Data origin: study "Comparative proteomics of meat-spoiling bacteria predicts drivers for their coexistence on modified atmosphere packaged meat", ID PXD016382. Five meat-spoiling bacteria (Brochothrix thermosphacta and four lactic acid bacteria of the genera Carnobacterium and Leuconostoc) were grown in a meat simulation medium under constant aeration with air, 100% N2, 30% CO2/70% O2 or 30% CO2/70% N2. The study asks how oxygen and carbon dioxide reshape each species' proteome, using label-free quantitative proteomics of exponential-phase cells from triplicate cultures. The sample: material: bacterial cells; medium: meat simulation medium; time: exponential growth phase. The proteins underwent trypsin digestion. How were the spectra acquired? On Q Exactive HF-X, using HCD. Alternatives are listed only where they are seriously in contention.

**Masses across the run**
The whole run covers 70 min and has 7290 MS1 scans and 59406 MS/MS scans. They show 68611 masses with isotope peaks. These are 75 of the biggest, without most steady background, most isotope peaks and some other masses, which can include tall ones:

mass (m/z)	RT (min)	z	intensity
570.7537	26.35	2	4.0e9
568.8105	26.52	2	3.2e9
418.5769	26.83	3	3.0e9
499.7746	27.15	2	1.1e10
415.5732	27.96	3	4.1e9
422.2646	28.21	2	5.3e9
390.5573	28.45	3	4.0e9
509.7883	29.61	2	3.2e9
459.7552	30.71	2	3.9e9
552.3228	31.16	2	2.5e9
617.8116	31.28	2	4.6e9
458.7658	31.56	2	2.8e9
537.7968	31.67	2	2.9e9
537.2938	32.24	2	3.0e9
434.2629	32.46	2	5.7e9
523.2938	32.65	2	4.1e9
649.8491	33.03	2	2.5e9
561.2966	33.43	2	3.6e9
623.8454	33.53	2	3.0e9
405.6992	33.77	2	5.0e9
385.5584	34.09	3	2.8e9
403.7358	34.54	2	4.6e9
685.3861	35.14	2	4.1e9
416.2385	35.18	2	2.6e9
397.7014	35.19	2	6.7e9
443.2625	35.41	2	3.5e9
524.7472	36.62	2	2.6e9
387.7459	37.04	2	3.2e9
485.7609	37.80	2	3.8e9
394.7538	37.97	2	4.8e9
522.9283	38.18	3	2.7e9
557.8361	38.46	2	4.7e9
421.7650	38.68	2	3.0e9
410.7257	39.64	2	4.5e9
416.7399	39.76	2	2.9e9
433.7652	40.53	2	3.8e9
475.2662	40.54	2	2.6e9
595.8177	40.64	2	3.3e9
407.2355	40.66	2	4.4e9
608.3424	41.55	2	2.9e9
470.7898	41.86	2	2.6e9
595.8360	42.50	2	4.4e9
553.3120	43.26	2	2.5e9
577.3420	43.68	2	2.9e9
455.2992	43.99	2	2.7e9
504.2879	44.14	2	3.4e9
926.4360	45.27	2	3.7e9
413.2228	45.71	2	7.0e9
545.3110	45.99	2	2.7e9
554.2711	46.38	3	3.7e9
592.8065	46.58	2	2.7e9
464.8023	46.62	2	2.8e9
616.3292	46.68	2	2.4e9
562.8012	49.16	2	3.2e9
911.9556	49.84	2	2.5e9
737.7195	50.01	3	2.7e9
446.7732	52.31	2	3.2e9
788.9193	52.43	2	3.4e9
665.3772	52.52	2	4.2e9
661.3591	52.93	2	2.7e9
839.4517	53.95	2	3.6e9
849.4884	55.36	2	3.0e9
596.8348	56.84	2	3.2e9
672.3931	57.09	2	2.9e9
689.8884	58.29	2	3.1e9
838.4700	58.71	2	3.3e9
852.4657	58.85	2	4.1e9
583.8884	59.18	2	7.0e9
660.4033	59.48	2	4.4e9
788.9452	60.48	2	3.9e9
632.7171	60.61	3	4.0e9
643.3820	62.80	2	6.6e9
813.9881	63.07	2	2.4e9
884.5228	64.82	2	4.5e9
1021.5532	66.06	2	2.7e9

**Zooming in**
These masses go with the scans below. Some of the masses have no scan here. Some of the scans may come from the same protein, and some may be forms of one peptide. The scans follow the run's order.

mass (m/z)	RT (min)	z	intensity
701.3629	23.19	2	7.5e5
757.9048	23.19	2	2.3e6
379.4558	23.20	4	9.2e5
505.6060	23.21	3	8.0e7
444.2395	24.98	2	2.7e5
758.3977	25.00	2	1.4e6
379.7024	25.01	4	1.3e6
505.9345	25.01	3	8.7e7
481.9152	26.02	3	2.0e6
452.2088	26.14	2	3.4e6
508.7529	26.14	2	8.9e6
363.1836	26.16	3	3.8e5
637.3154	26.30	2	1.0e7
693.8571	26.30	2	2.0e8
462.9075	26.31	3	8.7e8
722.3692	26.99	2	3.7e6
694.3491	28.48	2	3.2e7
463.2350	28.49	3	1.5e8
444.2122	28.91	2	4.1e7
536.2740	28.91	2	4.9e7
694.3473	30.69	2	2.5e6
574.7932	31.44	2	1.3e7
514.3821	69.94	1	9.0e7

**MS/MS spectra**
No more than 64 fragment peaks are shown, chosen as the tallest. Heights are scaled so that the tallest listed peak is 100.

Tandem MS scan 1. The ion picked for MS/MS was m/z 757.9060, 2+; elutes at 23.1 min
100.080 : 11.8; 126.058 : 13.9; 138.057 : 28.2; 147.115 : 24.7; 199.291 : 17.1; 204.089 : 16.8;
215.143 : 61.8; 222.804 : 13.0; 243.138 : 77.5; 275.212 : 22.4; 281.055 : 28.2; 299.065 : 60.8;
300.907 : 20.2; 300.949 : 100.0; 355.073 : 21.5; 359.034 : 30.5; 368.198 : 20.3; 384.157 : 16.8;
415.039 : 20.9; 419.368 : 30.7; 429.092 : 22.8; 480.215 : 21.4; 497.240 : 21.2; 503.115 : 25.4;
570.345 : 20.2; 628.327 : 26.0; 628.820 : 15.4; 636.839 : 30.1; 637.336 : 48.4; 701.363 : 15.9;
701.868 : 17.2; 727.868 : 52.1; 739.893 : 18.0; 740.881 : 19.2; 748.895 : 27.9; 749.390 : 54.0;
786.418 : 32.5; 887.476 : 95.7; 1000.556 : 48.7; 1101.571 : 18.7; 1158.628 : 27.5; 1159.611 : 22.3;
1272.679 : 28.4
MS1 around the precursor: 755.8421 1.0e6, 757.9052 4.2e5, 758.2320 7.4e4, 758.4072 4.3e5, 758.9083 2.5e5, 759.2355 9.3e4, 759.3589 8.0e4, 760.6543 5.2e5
Top candidate: IENGTITSETGHKK (prob. 0.99)
Source protein: ABC transporter ATP-binding protein (BTBSAS_10224, A0A1D2KCC4)
Peak identities:
  147.115 y1
  215.143 a2
  243.138 b2
  275.212 y2
  497.240 b5-H2O
  570.345 y5
  636.839 y12^2
  701.363 y13^2
  701.868 y13^2 M+1
  748.895 parent-H2O^2
  749.390 parent-NH3^2
  786.418 y7
  887.476 y8
  1000.556 y9
  1158.628 y11
  1272.679 y12

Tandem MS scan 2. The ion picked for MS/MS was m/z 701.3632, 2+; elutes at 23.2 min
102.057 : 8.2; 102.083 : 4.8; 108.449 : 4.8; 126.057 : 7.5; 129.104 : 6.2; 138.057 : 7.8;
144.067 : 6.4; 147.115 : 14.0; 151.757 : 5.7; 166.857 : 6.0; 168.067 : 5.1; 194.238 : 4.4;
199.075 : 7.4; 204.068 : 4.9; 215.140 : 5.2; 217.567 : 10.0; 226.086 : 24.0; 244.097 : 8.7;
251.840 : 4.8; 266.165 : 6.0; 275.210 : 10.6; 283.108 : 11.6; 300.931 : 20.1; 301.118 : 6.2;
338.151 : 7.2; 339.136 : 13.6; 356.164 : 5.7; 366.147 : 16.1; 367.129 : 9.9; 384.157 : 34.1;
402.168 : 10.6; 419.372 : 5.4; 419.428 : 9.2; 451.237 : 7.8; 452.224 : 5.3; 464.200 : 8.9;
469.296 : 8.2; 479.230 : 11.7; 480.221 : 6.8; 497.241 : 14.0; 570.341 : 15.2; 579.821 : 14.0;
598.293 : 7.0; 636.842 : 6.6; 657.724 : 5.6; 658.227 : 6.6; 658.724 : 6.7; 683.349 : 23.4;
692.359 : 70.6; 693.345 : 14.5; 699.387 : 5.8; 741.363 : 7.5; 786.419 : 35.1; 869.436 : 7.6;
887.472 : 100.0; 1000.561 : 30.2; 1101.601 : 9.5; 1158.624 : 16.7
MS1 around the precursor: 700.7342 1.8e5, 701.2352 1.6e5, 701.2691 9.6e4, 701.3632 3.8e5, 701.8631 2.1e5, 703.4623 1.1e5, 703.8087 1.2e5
Relative to scan 1, this peptide measures about 113.09 Da lighter. The two peak together, so the shorter may have broken off the longer in the ion source. Shared peaks include scan 1's y1, y2, y5, y7, y8, y9, y11 and y12^2.
Top candidate: ENGTITSETGHKK (prob. 0.99)
Source protein: ABC transporter ATP-binding protein (BTBSAS_10224, A0A1D2KCC4)
Peak identities:
  102.057 a1
  129.104 y1-H2O
  147.115 y1
  215.140 int(TI)
  226.086 b2-H2O
  244.097 b2
  266.165 int(HK)
  275.210 y2
  283.108 b3-H2O
  301.118 b3
  384.157 b4-H2O
  402.168 b4
  469.296 y4
  497.241 b5-H2O
  570.341 y5
  579.821 y11^2
  598.293 b6-H2O
  636.842 y12^2
  692.359 parent-H2O^2
  699.387 y6
  786.419 y7
  887.472 y8
  1000.561 y9
  1101.601 y10
  1158.624 y11

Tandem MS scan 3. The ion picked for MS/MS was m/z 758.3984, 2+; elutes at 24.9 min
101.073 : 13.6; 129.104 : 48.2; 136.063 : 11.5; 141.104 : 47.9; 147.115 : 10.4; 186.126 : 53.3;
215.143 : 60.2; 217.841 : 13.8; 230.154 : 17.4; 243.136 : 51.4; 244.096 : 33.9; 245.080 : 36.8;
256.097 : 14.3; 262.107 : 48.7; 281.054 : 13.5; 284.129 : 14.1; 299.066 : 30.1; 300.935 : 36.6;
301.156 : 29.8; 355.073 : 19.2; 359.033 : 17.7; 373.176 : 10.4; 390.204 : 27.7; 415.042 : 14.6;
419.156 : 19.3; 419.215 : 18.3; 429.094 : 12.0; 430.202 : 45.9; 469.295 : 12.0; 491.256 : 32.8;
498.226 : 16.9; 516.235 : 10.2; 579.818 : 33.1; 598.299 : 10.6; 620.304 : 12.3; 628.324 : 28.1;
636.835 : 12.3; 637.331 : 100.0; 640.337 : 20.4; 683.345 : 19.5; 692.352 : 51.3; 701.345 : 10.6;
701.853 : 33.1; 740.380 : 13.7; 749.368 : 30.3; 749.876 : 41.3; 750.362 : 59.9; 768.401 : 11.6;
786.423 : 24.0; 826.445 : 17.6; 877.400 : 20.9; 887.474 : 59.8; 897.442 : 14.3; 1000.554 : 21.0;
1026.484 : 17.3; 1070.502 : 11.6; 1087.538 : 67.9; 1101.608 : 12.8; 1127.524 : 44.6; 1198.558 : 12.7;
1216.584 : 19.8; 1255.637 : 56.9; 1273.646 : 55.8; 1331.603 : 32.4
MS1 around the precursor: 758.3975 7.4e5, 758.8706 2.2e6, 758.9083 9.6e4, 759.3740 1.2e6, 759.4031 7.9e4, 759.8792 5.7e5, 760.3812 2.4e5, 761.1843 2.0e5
Against scan 1, this peptide measures about 0.98 Da heavier. Recurring here: scan 1's b2, y1, y7, y8 and y9. Shifted by that mass, divided by the ion's charge: that scan's y12 to 1273.646, y12^2 to 637.331, y13^2 to 701.853.
Top candidate: IEN[Deamidated]GTITSETGHKK (prob. 0.99)
Source protein: ABC transporter ATP-binding protein (BTBSAS_10224, A0A1D2KCC4)
Peak identities:
  129.104 y1-H2O
  147.115 y1
  215.143 a2
  243.136 b2
  469.295 y4
  498.226 b5-H2O
  516.235 b5
  579.818 y11^2
  628.324 y12-H2O^2
  637.331 y12^2
  701.853 y13^2
  749.876 parent-NH3^2
  768.401 y7-H2O
  786.423 y7
  887.474 y8
  1000.554 y9
  1101.608 y10
  1255.637 y12-H2O
  1273.646 y12

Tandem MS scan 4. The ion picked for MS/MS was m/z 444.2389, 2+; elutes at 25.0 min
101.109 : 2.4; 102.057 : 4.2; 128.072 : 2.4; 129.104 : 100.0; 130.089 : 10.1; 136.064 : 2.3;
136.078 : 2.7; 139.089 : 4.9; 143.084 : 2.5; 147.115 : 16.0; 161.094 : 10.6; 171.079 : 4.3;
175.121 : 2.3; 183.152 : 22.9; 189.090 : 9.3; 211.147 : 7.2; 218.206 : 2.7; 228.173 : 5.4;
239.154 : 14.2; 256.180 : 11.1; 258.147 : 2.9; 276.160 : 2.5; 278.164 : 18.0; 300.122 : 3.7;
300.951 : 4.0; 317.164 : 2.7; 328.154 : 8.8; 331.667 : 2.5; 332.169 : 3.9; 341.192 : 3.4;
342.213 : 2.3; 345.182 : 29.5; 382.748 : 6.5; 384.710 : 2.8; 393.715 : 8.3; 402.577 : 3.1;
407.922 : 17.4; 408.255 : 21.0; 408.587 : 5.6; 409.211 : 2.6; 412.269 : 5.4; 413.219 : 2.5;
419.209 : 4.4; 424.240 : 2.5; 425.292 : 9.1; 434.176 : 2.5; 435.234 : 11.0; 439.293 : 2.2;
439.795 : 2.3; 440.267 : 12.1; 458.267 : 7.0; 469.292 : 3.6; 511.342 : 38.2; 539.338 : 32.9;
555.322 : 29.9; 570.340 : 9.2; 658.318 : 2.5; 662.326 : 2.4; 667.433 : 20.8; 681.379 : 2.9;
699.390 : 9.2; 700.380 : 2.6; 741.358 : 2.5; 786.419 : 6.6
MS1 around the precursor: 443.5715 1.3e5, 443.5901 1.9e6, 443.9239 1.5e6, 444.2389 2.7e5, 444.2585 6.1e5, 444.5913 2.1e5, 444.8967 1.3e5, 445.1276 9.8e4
Relative to scan 2, the neutral mass is about 514.25 Da lighter. The peaks in common include that scan's y1, y4, y5, y6 and y7.
Top candidate: TSETGHKK (prob. 0.99)
Source protein: ABC transporter ATP-binding protein (BTBSAS_10224, A0A1D2KCC4)
Peak identities:
  101.109 imm K
  102.057 imm E
  129.104 y1-H2O
  130.089 y1-NH3
  147.115 y1
  161.094 a2
  171.079 b2-H2O
  189.090 b2
  300.122 b3-H2O
  341.192 y6-H2O^2
  384.710 y7-H2O^2
  393.715 y7^2
  412.269 y3
  435.234 parent-H2O^2
  469.292 y4
  570.340 y5
  681.379 y6-H2O
  699.390 y6
  741.358 b7
  786.419 y7

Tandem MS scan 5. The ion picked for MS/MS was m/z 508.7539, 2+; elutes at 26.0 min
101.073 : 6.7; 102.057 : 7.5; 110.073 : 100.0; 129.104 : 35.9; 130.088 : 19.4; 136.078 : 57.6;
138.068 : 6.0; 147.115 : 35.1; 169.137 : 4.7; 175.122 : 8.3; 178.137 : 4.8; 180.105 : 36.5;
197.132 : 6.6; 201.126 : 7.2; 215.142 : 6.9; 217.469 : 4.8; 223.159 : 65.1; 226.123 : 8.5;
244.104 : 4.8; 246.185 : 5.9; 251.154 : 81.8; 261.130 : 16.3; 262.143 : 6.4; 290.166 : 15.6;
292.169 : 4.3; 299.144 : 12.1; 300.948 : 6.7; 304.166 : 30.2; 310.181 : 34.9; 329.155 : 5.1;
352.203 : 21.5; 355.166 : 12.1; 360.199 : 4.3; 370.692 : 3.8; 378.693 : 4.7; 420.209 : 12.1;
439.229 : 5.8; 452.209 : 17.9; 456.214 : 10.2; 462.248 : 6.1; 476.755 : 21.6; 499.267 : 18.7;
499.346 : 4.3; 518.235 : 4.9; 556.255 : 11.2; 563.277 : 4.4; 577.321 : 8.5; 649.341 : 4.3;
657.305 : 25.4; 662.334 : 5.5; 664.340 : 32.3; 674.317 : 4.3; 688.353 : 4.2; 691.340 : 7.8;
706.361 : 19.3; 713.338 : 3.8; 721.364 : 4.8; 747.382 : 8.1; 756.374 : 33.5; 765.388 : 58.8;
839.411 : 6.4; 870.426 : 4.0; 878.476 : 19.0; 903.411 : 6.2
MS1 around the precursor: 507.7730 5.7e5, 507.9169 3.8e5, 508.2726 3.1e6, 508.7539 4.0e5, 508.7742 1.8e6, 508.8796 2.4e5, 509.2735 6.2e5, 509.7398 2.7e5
Top candidate: IM[Oxidation]VTHDER (prob. 0.99)
Source protein: ABC transporter ATP-binding protein (BTBSAS_10224, A0A1D2KCC4)
Peak identities:
  102.057 imm E
  110.073 imm H
  175.122 y1
  197.132 b2-CH4SO
  261.130 b2
  304.166 y2
  329.155 y5^2
  360.199 b3
  378.693 y6^2
  420.209 y7-CH4SO^2
  452.209 y7^2
  476.755 parent-CH4SO^2
  556.255 y4
  649.341 b6-CH4SO
  657.305 y5
  713.338 b6
  756.374 y6
  839.411 y7-CH4SO
  903.411 y7

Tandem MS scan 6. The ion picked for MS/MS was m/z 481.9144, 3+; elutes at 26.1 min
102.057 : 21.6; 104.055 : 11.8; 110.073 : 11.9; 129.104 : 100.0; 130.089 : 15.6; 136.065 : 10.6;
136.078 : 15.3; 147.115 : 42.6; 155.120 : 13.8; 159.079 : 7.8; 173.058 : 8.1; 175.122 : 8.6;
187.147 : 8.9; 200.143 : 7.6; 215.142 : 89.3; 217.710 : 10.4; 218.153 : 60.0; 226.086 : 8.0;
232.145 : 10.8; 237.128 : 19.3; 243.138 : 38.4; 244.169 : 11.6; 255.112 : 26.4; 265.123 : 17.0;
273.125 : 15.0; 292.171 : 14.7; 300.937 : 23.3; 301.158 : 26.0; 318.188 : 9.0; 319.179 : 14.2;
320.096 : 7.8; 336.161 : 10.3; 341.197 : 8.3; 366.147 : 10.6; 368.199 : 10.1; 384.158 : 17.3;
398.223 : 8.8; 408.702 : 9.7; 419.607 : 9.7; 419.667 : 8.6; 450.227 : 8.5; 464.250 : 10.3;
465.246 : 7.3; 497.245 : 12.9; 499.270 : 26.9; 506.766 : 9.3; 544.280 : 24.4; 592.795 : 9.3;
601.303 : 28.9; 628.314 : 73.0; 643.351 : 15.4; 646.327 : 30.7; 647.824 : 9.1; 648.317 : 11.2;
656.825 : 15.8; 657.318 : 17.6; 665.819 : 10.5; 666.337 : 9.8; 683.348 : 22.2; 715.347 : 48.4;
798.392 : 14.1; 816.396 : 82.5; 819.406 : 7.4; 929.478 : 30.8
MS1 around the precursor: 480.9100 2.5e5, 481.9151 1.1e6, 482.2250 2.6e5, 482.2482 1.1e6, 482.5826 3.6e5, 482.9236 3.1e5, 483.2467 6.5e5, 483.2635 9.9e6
Compared with scan 1, the neutral mass is about 71.08 Da lighter. The peaks in common include that scan's b2 and y1. Shifted by that mass, divided by the ion's charge: that scan's y5 to 499.270 (y4 here), y7 to 715.347 (y6 here), y8 to 816.396 (y7 here), y9 to 929.478 (y8 here), y12^2 to 601.303 (y11^2 here).
Top candidate: IENGTITSETGH[Carbamidomethyl]K (prob. 0.75) or other (prob. 0.25)
Source protein: ABC transporter ATP-binding protein (BTBSAS_10224, A0A1D2KCC4), if the peptide is right
Peak identities:
  102.057 imm E
  110.073 imm H
  129.104 y1-H2O
  130.089 y1-NH3
  147.115 y1
  159.079 int(GT)
  215.142 a2
  243.138 b2
  255.112 int(NGT-H2O)
  273.125 int(NGT)
  341.197 y2
  398.223 y3
  408.702 y7^2
  465.246 y8^2
  497.245 b5-H2O
  499.270 y4
  506.766 y9-H2O^2
  544.280 y10^2
  592.795 y11-NH3^2
  601.303 y11^2
  628.314 y5
  656.825 y12-H2O^2
  657.318 y12-NH3^2
  665.819 y12^2
  715.347 y6
  798.392 y7-H2O
  816.396 y7
  929.478 y8

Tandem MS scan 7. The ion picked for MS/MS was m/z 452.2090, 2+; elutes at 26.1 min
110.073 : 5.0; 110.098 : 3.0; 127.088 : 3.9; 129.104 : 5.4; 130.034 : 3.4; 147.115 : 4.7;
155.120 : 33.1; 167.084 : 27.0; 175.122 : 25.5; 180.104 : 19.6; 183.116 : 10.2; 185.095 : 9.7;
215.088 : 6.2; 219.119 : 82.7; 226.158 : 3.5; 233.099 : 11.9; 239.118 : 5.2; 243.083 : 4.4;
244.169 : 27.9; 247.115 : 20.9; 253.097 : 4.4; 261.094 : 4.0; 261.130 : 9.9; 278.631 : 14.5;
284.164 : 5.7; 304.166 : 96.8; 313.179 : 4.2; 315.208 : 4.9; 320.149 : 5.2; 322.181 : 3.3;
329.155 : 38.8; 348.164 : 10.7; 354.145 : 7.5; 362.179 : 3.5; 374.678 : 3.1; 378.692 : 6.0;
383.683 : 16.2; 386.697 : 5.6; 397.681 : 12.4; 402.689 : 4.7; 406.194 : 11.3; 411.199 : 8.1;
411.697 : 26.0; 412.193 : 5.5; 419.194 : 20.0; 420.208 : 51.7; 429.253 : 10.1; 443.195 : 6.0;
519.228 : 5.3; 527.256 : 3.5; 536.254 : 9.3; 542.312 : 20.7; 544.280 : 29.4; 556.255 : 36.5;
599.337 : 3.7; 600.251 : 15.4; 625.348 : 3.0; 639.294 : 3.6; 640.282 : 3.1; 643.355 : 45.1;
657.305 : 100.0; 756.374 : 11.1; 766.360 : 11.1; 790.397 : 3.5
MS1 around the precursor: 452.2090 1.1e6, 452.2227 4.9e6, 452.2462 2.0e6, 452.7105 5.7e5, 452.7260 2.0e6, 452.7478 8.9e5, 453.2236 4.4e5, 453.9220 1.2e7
Compared with scan 5, this peptide measures about 113.09 Da lighter. The two peak together, so the shorter may have broken off the longer in the ion source. Recurring here: that scan's y1, y2, y4, y5, y5^2, y6 and y6^2. Moved by the same mass: that scan's b3 to 247.115 (b2 here), b6 to 600.251 (b5 here).
Top candidate: M[Oxidation]VTHDER (prob. 0.99)
Source protein: ABC transporter ATP-binding protein (BTBSAS_10224, A0A1D2KCC4)
Peak identities:
  110.073 imm H
  175.122 y1
  183.116 b2-CH4SO
  219.119 a2
  239.118 int(TH)
  247.115 b2
  253.097 int(HD)
  278.631 y4^2
  284.164 b3-CH4SO
  304.166 y2
  320.149 y5-H2O^2
  329.155 y5^2
  348.164 b3
  354.145 int(THD)
  378.692 y6^2
  419.194 y3
  420.208 parent-CH4SO^2
  536.254 b5-CH4SO
  556.255 y4
  600.251 b5
  639.294 y5-H2O
  640.282 y5-NH3
  657.305 y5
  756.374 y6

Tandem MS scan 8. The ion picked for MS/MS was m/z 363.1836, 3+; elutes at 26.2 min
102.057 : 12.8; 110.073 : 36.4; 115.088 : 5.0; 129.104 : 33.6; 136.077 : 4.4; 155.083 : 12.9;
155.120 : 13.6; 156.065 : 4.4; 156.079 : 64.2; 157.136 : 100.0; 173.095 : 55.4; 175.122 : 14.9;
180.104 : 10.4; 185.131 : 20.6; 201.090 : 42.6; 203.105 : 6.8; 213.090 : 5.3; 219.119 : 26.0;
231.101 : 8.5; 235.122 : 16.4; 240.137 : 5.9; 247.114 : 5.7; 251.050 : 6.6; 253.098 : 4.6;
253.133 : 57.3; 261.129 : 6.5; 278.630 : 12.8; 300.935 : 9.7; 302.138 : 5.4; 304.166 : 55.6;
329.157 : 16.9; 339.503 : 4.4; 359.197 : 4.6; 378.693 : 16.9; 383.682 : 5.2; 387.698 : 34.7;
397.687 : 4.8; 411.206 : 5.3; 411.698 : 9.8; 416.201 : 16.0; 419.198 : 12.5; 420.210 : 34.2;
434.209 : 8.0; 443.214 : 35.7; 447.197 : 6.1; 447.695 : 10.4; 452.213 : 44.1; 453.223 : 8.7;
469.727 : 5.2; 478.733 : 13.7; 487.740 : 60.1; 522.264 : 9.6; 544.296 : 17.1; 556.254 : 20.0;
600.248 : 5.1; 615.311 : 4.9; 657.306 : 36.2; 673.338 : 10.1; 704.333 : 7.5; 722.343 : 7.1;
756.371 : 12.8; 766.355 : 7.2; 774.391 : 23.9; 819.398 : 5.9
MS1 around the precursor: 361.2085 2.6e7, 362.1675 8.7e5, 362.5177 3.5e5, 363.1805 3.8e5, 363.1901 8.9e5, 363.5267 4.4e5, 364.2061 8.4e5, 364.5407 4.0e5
Compared with scan 5, this peptide measures about 71.04 Da heavier. Shared peaks include scan 5's y1, y2, y4, y5, y5^2, y6, y6^2 and y7^2.
Top candidate: AIM[Oxidation]VTHDER (prob. 0.99)
Source protein: ABC transporter ATP-binding protein (BTBSAS_10224, A0A1D2KCC4)
Peak identities:
  102.057 imm E
  110.073 imm H
  157.136 a2
  175.122 y1
  185.131 b2
  278.630 y4^2
  304.166 y2
  329.157 y5^2
  339.503 y8^3
  378.693 y6^2
  383.682 b7-H2O^2
  419.198 y3
  420.210 y7-CH4SO^2
  452.213 y7^2
  556.254 y4
  657.306 y5
  756.371 y6
  766.355 b7-H2O

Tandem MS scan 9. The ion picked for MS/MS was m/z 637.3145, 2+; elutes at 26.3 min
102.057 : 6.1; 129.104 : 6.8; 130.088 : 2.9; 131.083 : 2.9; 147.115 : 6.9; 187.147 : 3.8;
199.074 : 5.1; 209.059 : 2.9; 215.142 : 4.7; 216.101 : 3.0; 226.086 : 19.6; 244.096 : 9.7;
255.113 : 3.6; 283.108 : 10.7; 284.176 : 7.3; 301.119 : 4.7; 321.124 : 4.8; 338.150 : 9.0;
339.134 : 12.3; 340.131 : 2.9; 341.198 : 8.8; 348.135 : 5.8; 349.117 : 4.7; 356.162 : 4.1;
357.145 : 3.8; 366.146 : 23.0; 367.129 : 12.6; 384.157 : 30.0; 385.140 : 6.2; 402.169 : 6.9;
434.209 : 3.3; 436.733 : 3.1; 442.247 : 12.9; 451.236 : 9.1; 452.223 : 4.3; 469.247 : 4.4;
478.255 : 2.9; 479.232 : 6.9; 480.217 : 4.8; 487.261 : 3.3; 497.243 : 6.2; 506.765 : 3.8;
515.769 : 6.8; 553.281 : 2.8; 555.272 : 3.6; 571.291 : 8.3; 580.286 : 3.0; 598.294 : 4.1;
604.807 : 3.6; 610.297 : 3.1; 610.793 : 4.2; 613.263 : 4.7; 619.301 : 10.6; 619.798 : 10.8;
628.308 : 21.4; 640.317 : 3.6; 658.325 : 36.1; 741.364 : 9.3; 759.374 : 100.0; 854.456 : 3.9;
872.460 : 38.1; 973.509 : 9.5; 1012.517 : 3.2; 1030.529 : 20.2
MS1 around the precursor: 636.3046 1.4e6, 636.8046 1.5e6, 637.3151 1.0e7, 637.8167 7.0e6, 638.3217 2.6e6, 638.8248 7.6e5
Relative to scan 2, the neutral mass is about 128.10 Da lighter. The peaks in common include scan 2's b2, b3, b4 and y1. Shifted by that mass: scan 2's y4 to 341.198 (y3 here), y5 to 442.247 (y4 here), y6 to 571.291 (y5 here), y7 to 658.325 (y6 here), y8 to 759.374 (y7 here).
Top candidate: ENGTITSETGHK (prob. 0.99)
Source protein: ABC transporter ATP-binding protein (BTBSAS_10224, A0A1D2KCC4)
Peak identities:
  102.057 a1
  129.104 y1-H2O
  130.088 y1-NH3
  147.115 y1
  187.147 int(TI-CO)
  215.142 int(TI)
  216.101 a2
  226.086 b2-H2O
  244.096 b2
  283.108 b3-H2O
  284.176 y2
  301.119 b3
  341.198 y3
  384.157 b4-H2O
  385.140 b4-NH3
  402.169 b4
  436.733 y8^2
  442.247 y4
  478.255 y9-H2O^2
  487.261 y9^2
  497.243 b5-H2O
  506.765 y10-H2O^2
  515.769 y10^2
  553.281 y5-H2O
  571.291 y5
  598.294 b6-H2O
  628.308 parent-H2O^2
  640.317 y6-H2O
  658.325 y6
  741.364 y7-H2O
  759.374 y7
  854.456 y8-H2O
  872.460 y8
  973.509 y9
  1012.517 y10-H2O
  1030.529 y10

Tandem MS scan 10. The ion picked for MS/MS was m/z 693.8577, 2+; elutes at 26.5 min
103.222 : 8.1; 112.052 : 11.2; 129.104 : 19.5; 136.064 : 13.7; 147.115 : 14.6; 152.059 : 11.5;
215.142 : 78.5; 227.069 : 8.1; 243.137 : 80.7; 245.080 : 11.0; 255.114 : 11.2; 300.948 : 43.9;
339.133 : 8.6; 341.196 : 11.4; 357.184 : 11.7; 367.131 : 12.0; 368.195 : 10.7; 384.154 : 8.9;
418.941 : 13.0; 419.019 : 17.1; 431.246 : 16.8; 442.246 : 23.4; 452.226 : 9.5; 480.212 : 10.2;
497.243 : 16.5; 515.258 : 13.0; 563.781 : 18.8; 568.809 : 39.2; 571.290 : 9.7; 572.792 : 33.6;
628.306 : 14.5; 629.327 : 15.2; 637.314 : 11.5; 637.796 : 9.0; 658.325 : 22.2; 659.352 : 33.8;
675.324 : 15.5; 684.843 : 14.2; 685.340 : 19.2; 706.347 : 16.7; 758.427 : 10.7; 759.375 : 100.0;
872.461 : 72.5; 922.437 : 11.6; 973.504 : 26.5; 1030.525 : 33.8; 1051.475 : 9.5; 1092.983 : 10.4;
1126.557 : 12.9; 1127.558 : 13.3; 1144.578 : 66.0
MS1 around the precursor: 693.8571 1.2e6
Relative to scan 9, this peptide measures about 113.09 Da heavier. The two peak together, so the shorter may have broken off the longer in the ion source. Recurring here: that scan's y3, y4, y5, y6, y7, y8, y9 and y10. Moved by the same mass: that scan's b2 to 357.184 (b3 here), b4 to 515.258 (b5 here).
Top candidate: IENGTITSETGHK (prob. 0.99)
Source protein: ABC transporter ATP-binding protein (BTBSAS_10224, A0A1D2KCC4)
Peak identities:
  129.104 y1-H2O
  147.115 y1
  215.142 a2
  243.137 b2
  341.196 y3
  357.184 b3
  442.246 y4
  497.243 b5-H2O
  515.258 b5
  563.781 y11-H2O^2
  571.290 y5
  572.792 y11^2
  628.306 y12-H2O^2
  637.314 y12^2
  658.325 y6
  685.340 parent-NH3^2
  759.375 y7
  872.461 y8
  973.504 y9
  1030.525 y10
  1126.557 y11-H2O
  1127.558 y11-NH3
  1144.578 y11

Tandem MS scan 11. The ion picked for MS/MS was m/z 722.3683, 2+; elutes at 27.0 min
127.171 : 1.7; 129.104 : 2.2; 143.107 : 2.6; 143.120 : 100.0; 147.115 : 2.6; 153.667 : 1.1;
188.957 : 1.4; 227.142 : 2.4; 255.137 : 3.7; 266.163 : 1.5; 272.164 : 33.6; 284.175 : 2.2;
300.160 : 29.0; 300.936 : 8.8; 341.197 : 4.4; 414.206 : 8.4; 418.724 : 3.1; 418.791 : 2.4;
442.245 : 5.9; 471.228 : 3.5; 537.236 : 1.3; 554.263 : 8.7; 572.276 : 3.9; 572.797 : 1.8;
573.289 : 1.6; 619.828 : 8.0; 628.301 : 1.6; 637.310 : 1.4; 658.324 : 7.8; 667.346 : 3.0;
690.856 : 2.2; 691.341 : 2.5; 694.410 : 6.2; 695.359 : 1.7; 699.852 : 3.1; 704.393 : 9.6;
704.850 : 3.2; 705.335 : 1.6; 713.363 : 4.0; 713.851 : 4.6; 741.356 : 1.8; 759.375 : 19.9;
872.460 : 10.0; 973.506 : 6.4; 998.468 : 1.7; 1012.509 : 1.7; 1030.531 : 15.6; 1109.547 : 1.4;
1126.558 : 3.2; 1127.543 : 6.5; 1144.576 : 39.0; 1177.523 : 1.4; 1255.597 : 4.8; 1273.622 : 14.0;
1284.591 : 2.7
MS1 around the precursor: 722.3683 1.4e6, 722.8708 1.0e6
Compared with scan 10, the neutral mass is about 57.02 Da heavier. Shared peaks include that scan's y6, y7, y8, y9, y10, y11, y11^2 and y12^2. Moved by the same mass: scan 10's b2 to 300.160, b3 to 414.206, b5 to 572.276.
Top candidate: [Carbamidomethyl]-IENGTITSETGHK (prob. 0.60) or other (prob. 0.40)
Source protein: ABC transporter ATP-binding protein (BTBSAS_10224, A0A1D2KCC4), if the peptide is right
Peak identities:
  129.104 y1-H2O
  143.120 a1
  147.115 y1
  266.163 y2-H2O
  272.164 a2
  284.175 y2
  300.160 b2
  341.197 y3
  414.206 b3
  442.245 y4
  471.228 b4
  554.263 b5-H2O
  572.276 b5
  572.797 y11^2
  637.310 y12^2
  658.324 y6
  667.346 b6-H2O
  713.363 parent-H2O^2
  713.851 parent-NH3^2
  741.356 y7-H2O
  759.375 y7
  872.460 y8
  973.506 y9
  1030.531 y10
  1126.558 y11-H2O
  1127.543 y11-NH3
  1144.576 y11
  1273.622 y12

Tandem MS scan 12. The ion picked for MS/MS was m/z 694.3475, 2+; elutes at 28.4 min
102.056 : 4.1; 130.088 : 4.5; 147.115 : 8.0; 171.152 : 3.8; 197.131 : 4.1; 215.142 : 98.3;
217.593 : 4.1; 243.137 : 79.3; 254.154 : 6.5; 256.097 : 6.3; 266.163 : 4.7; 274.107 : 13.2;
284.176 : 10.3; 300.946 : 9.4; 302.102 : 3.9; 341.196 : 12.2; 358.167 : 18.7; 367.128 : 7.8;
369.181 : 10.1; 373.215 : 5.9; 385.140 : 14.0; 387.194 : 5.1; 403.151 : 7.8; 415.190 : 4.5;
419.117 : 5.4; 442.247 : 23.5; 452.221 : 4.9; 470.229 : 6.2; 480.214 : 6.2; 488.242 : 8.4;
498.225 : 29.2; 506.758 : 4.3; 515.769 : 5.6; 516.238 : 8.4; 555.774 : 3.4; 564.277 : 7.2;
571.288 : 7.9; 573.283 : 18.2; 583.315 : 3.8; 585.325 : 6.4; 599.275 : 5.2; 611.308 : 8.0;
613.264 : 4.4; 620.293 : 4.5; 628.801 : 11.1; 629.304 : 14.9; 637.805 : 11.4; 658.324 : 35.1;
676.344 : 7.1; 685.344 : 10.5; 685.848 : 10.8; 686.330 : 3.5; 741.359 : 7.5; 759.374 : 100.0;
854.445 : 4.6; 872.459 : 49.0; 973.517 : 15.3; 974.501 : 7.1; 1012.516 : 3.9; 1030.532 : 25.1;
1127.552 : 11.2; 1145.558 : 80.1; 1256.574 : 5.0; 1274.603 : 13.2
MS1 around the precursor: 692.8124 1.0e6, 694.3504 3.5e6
Compared with scan 10, the neutral mass is about 0.98 Da heavier. Recurring here: that scan's y3, y4, y5, y6, y7, y8, y9 and y10. Shifted by that mass, divided by the ion's charge: scan 10's b3 to 358.167, b5 to 516.238, y11 to 1145.558, y11^2 to 573.283, y12^2 to 637.805.
Top candidate: IEN[Deamidated]GTITSETGHK (prob. 0.99)
Source protein: ABC transporter ATP-binding protein (BTBSAS_10224, A0A1D2KCC4)
Peak identities:
  102.056 imm E
  130.088 y1-NH3
  147.115 y1
  215.142 a2
  243.137 b2
  256.097 int(N[Deamidated]GT-H2O)
  266.163 y2-H2O
  274.107 int(N[Deamidated]GT)
  284.176 y2
  302.102 int(EN[Deamidated]G)
  341.196 y3
  358.167 b3
  373.215 int(GTIT)
  387.194 a4
  403.151 int(EN[Deamidated]GT)
  415.190 b4
  442.247 y4
  488.242 a5
  498.225 b5-H2O
  506.758 y10-H2O^2
  515.769 y10^2
  516.238 b5
  564.277 y11-H2O^2
  571.288 y5
  573.283 y11^2
  611.308 b6-H2O
  628.801 y12-H2O^2
  629.304 y12-H2O^2 M+1
  637.805 y12^2
  658.324 y6
  685.344 parent-H2O^2
  685.848 parent-H2O^2 M+1
  741.359 y7-H2O
  759.374 y7
  854.445 y8-H2O
  872.459 y8
  973.517 y9
  1012.516 y10-H2O
  1030.532 y10
  1127.552 y11-H2O
  1145.558 y11
  1274.603 y12

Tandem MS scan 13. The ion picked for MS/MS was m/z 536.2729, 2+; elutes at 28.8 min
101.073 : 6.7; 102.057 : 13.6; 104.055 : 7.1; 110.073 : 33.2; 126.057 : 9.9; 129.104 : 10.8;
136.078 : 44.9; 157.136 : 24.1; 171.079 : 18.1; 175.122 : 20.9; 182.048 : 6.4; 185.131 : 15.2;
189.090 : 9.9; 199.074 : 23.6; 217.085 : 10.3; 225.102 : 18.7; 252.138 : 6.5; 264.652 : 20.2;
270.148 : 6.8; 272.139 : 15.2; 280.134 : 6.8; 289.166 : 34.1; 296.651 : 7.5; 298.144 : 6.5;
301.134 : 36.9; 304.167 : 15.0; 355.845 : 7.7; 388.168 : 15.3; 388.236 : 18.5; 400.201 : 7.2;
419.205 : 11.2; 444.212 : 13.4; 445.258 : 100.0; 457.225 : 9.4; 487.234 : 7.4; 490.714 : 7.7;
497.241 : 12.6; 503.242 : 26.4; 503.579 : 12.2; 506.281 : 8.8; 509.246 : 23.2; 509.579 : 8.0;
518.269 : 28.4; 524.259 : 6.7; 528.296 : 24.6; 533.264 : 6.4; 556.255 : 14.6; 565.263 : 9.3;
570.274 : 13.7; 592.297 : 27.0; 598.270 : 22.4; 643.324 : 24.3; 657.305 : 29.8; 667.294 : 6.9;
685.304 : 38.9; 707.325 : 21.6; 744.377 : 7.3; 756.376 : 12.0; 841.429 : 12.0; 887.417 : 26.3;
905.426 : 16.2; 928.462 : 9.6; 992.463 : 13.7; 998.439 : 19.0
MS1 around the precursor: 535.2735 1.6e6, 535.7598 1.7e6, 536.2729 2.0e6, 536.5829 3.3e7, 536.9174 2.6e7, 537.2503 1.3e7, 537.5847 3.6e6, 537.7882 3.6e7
Relative to scan 8, this peptide measures about 16.00 Da lighter. Shared peaks include that scan's b2, y1, y2, y4, y5 and y6. Shifted by that mass, divided by the ion's charge: scan 8's y7^2 to 444.212.
Top candidate: AIMVTHDER (prob. 0.99)
Source protein: ABC transporter ATP-binding protein (BTBSAS_10224, A0A1D2KCC4)
Peak identities:
  102.057 imm E
  104.055 imm M
  110.073 imm H
  157.136 a2
  175.122 y1
  185.131 b2
  304.167 y2
  444.212 y7^2
  556.255 y4
  657.305 y5
  756.376 y6
  887.417 y7

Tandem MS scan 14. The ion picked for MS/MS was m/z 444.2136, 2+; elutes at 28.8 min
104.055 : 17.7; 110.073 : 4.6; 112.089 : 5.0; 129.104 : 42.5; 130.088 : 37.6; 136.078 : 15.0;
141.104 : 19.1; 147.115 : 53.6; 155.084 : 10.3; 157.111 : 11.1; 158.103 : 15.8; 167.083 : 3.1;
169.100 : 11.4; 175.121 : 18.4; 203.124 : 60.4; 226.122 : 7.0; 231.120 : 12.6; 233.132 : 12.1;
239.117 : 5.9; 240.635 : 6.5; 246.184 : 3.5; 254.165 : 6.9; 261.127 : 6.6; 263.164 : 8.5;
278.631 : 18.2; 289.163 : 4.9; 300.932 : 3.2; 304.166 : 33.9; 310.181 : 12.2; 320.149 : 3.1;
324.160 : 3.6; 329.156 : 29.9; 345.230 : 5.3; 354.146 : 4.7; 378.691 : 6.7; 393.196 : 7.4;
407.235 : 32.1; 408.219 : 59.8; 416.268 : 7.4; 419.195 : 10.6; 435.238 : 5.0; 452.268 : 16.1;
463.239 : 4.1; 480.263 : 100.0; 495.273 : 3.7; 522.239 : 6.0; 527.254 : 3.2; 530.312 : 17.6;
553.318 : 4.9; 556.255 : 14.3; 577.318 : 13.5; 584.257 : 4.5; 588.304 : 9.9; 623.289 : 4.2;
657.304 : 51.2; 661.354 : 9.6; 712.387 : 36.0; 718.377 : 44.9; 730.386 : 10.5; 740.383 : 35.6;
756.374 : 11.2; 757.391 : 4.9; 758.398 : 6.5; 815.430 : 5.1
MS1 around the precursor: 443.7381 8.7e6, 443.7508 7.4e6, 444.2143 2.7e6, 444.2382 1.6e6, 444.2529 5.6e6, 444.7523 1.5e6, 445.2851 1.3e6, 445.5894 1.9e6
Against scan 7, this peptide measures about 15.99 Da lighter. The peaks in common include scan 7's y2, y3, y4, y4^2, y5, y5^2, y6 and y6^2. Shifted by that mass: scan 7's b2 to 231.120, b5 to 584.257.
Top candidate: MVTHDER (prob. 0.99)
Source protein: ABC transporter ATP-binding protein (BTBSAS_10224, A0A1D2KCC4)
Peak identities:
  104.055 imm M
  110.073 imm H
  112.089 imm R-NH3
  157.111 y1-H2O
  175.121 y1
  203.124 a2
  231.120 b2
  278.631 y4^2
  304.166 y2
  320.149 y5-H2O^2
  329.156 y5^2
  354.146 int(THD)
  378.691 y6^2
  419.195 y3
  556.255 y4
  584.257 b5
  657.304 y5
  756.374 y6

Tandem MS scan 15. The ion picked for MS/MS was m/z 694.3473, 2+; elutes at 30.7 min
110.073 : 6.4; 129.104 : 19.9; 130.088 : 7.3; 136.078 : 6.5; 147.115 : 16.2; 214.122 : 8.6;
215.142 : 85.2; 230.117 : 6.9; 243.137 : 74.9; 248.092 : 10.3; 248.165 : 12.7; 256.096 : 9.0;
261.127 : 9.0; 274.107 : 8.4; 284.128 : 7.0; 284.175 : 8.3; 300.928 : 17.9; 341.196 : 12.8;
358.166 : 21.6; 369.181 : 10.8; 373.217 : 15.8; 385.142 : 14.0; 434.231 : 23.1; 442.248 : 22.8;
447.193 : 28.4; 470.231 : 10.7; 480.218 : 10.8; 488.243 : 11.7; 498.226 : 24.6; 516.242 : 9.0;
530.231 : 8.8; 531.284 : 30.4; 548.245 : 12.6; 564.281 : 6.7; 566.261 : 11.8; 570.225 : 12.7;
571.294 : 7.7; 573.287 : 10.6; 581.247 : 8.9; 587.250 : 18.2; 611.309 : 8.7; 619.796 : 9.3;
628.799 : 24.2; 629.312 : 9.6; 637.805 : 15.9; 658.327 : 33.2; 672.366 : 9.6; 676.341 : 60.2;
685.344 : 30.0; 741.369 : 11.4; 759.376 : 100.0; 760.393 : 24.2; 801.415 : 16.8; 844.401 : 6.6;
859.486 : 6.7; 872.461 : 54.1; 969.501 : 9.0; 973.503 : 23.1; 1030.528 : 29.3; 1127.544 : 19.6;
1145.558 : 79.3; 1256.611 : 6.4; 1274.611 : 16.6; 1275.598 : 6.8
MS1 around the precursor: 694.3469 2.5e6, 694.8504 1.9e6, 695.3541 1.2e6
Same precursor as scan 12, but 2 min later. Shared peaks include that scan's y7, y8, y9, y10, y11, y11^2, y12 and y12^2.
Top candidate: IEN[Deamidated]GTITSETGHK (prob. 0.99)
Source protein: ABC transporter ATP-binding protein (BTBSAS_10224, A0A1D2KCC4)
Peak identities:
  110.073 imm H
  129.104 y1-H2O
  130.088 y1-NH3
  147.115 y1
  215.142 a2
  243.137 b2
  256.096 int(N[Deamidated]GT-H2O)
  274.107 int(N[Deamidated]GT)
  284.175 y2
  341.196 y3
  358.166 b3
  373.217 int(GTIT)
  442.248 y4
  488.243 a5
  498.226 b5-H2O
  516.242 b5
  564.281 y11-H2O^2
  571.294 y5
  573.287 y11^2
  611.309 b6-H2O
  628.799 y12-H2O^2
  637.805 y12^2
  658.327 y6
  685.344 parent-H2O^2
  741.369 y7-H2O
  759.376 y7
  872.461 y8
  973.503 y9
  1030.528 y10
  1127.544 y11-H2O
  1145.558 y11
  1256.611 y12-H2O
  1274.611 y12

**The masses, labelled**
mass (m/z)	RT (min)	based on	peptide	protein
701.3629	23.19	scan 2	ENGTITSETGHKK	ABC transporter ATP-binding protein (A0A1D2KCC4)
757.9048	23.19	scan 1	IENGTITSETGHKK	ABC transporter ATP-binding protein (A0A1D2KCC4)
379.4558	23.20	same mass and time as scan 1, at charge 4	IENGTITSETGHKK	ABC transporter ATP-binding protein (A0A1D2KCC4)
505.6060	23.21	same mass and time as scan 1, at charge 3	IENGTITSETGHKK	ABC transporter ATP-binding protein (A0A1D2KCC4)
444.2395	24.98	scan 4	TSETGHKK	ABC transporter ATP-binding protein (A0A1D2KCC4)
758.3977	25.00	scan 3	IEN[Deamidated]GTITSETGHKK	ABC transporter ATP-binding protein (A0A1D2KCC4)
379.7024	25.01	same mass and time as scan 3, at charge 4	IEN[Deamidated]GTITSETGHKK	ABC transporter ATP-binding protein (A0A1D2KCC4)
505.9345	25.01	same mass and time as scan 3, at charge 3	IEN[Deamidated]GTITSETGHKK	ABC transporter ATP-binding protein (A0A1D2KCC4)
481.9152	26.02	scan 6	IENGTITSETGH[Carbamidomethyl]K (uncertain)	ABC transporter ATP-binding protein (A0A1D2KCC4), if the peptide is right
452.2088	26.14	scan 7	M[Oxidation]VTHDER	ABC transporter ATP-binding protein (A0A1D2KCC4)
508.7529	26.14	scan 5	IM[Oxidation]VTHDER	ABC transporter ATP-binding protein (A0A1D2KCC4)
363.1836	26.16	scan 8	AIM[Oxidation]VTHDER	ABC transporter ATP-binding protein (A0A1D2KCC4)
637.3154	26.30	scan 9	ENGTITSETGHK	ABC transporter ATP-binding protein (A0A1D2KCC4)
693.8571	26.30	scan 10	IENGTITSETGHK	ABC transporter ATP-binding protein (A0A1D2KCC4)
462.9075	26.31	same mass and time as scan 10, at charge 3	IENGTITSETGHK	ABC transporter ATP-binding protein (A0A1D2KCC4)
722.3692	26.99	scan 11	[Carbamidomethyl]-IENGTITSETGHK (uncertain)	ABC transporter ATP-binding protein (A0A1D2KCC4), if the peptide is right
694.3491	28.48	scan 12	IEN[Deamidated]GTITSETGHK	ABC transporter ATP-binding protein (A0A1D2KCC4)
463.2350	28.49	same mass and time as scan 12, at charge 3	IEN[Deamidated]GTITSETGHK	ABC transporter ATP-binding protein (A0A1D2KCC4)
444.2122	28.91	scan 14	MVTHDER	ABC transporter ATP-binding protein (A0A1D2KCC4)
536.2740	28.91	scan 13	AIMVTHDER	ABC transporter ATP-binding protein (A0A1D2KCC4)
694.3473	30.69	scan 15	IEN[Deamidated]GTITSETGHK	ABC transporter ATP-binding protein (A0A1D2KCC4)
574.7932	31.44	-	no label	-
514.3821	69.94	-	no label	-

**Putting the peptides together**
- Scans 1, 2, 3, 4, 5, 7, 8, 9, 10, 12, 13, 14 and 15: 8 peptides of ABC transporter ATP-binding protein (BTBSAS_10224, A0A1D2KCC4). These scans cover residues 195-203 and 214-227 of its 230 residues. Scans 6 and 11 may belong here too.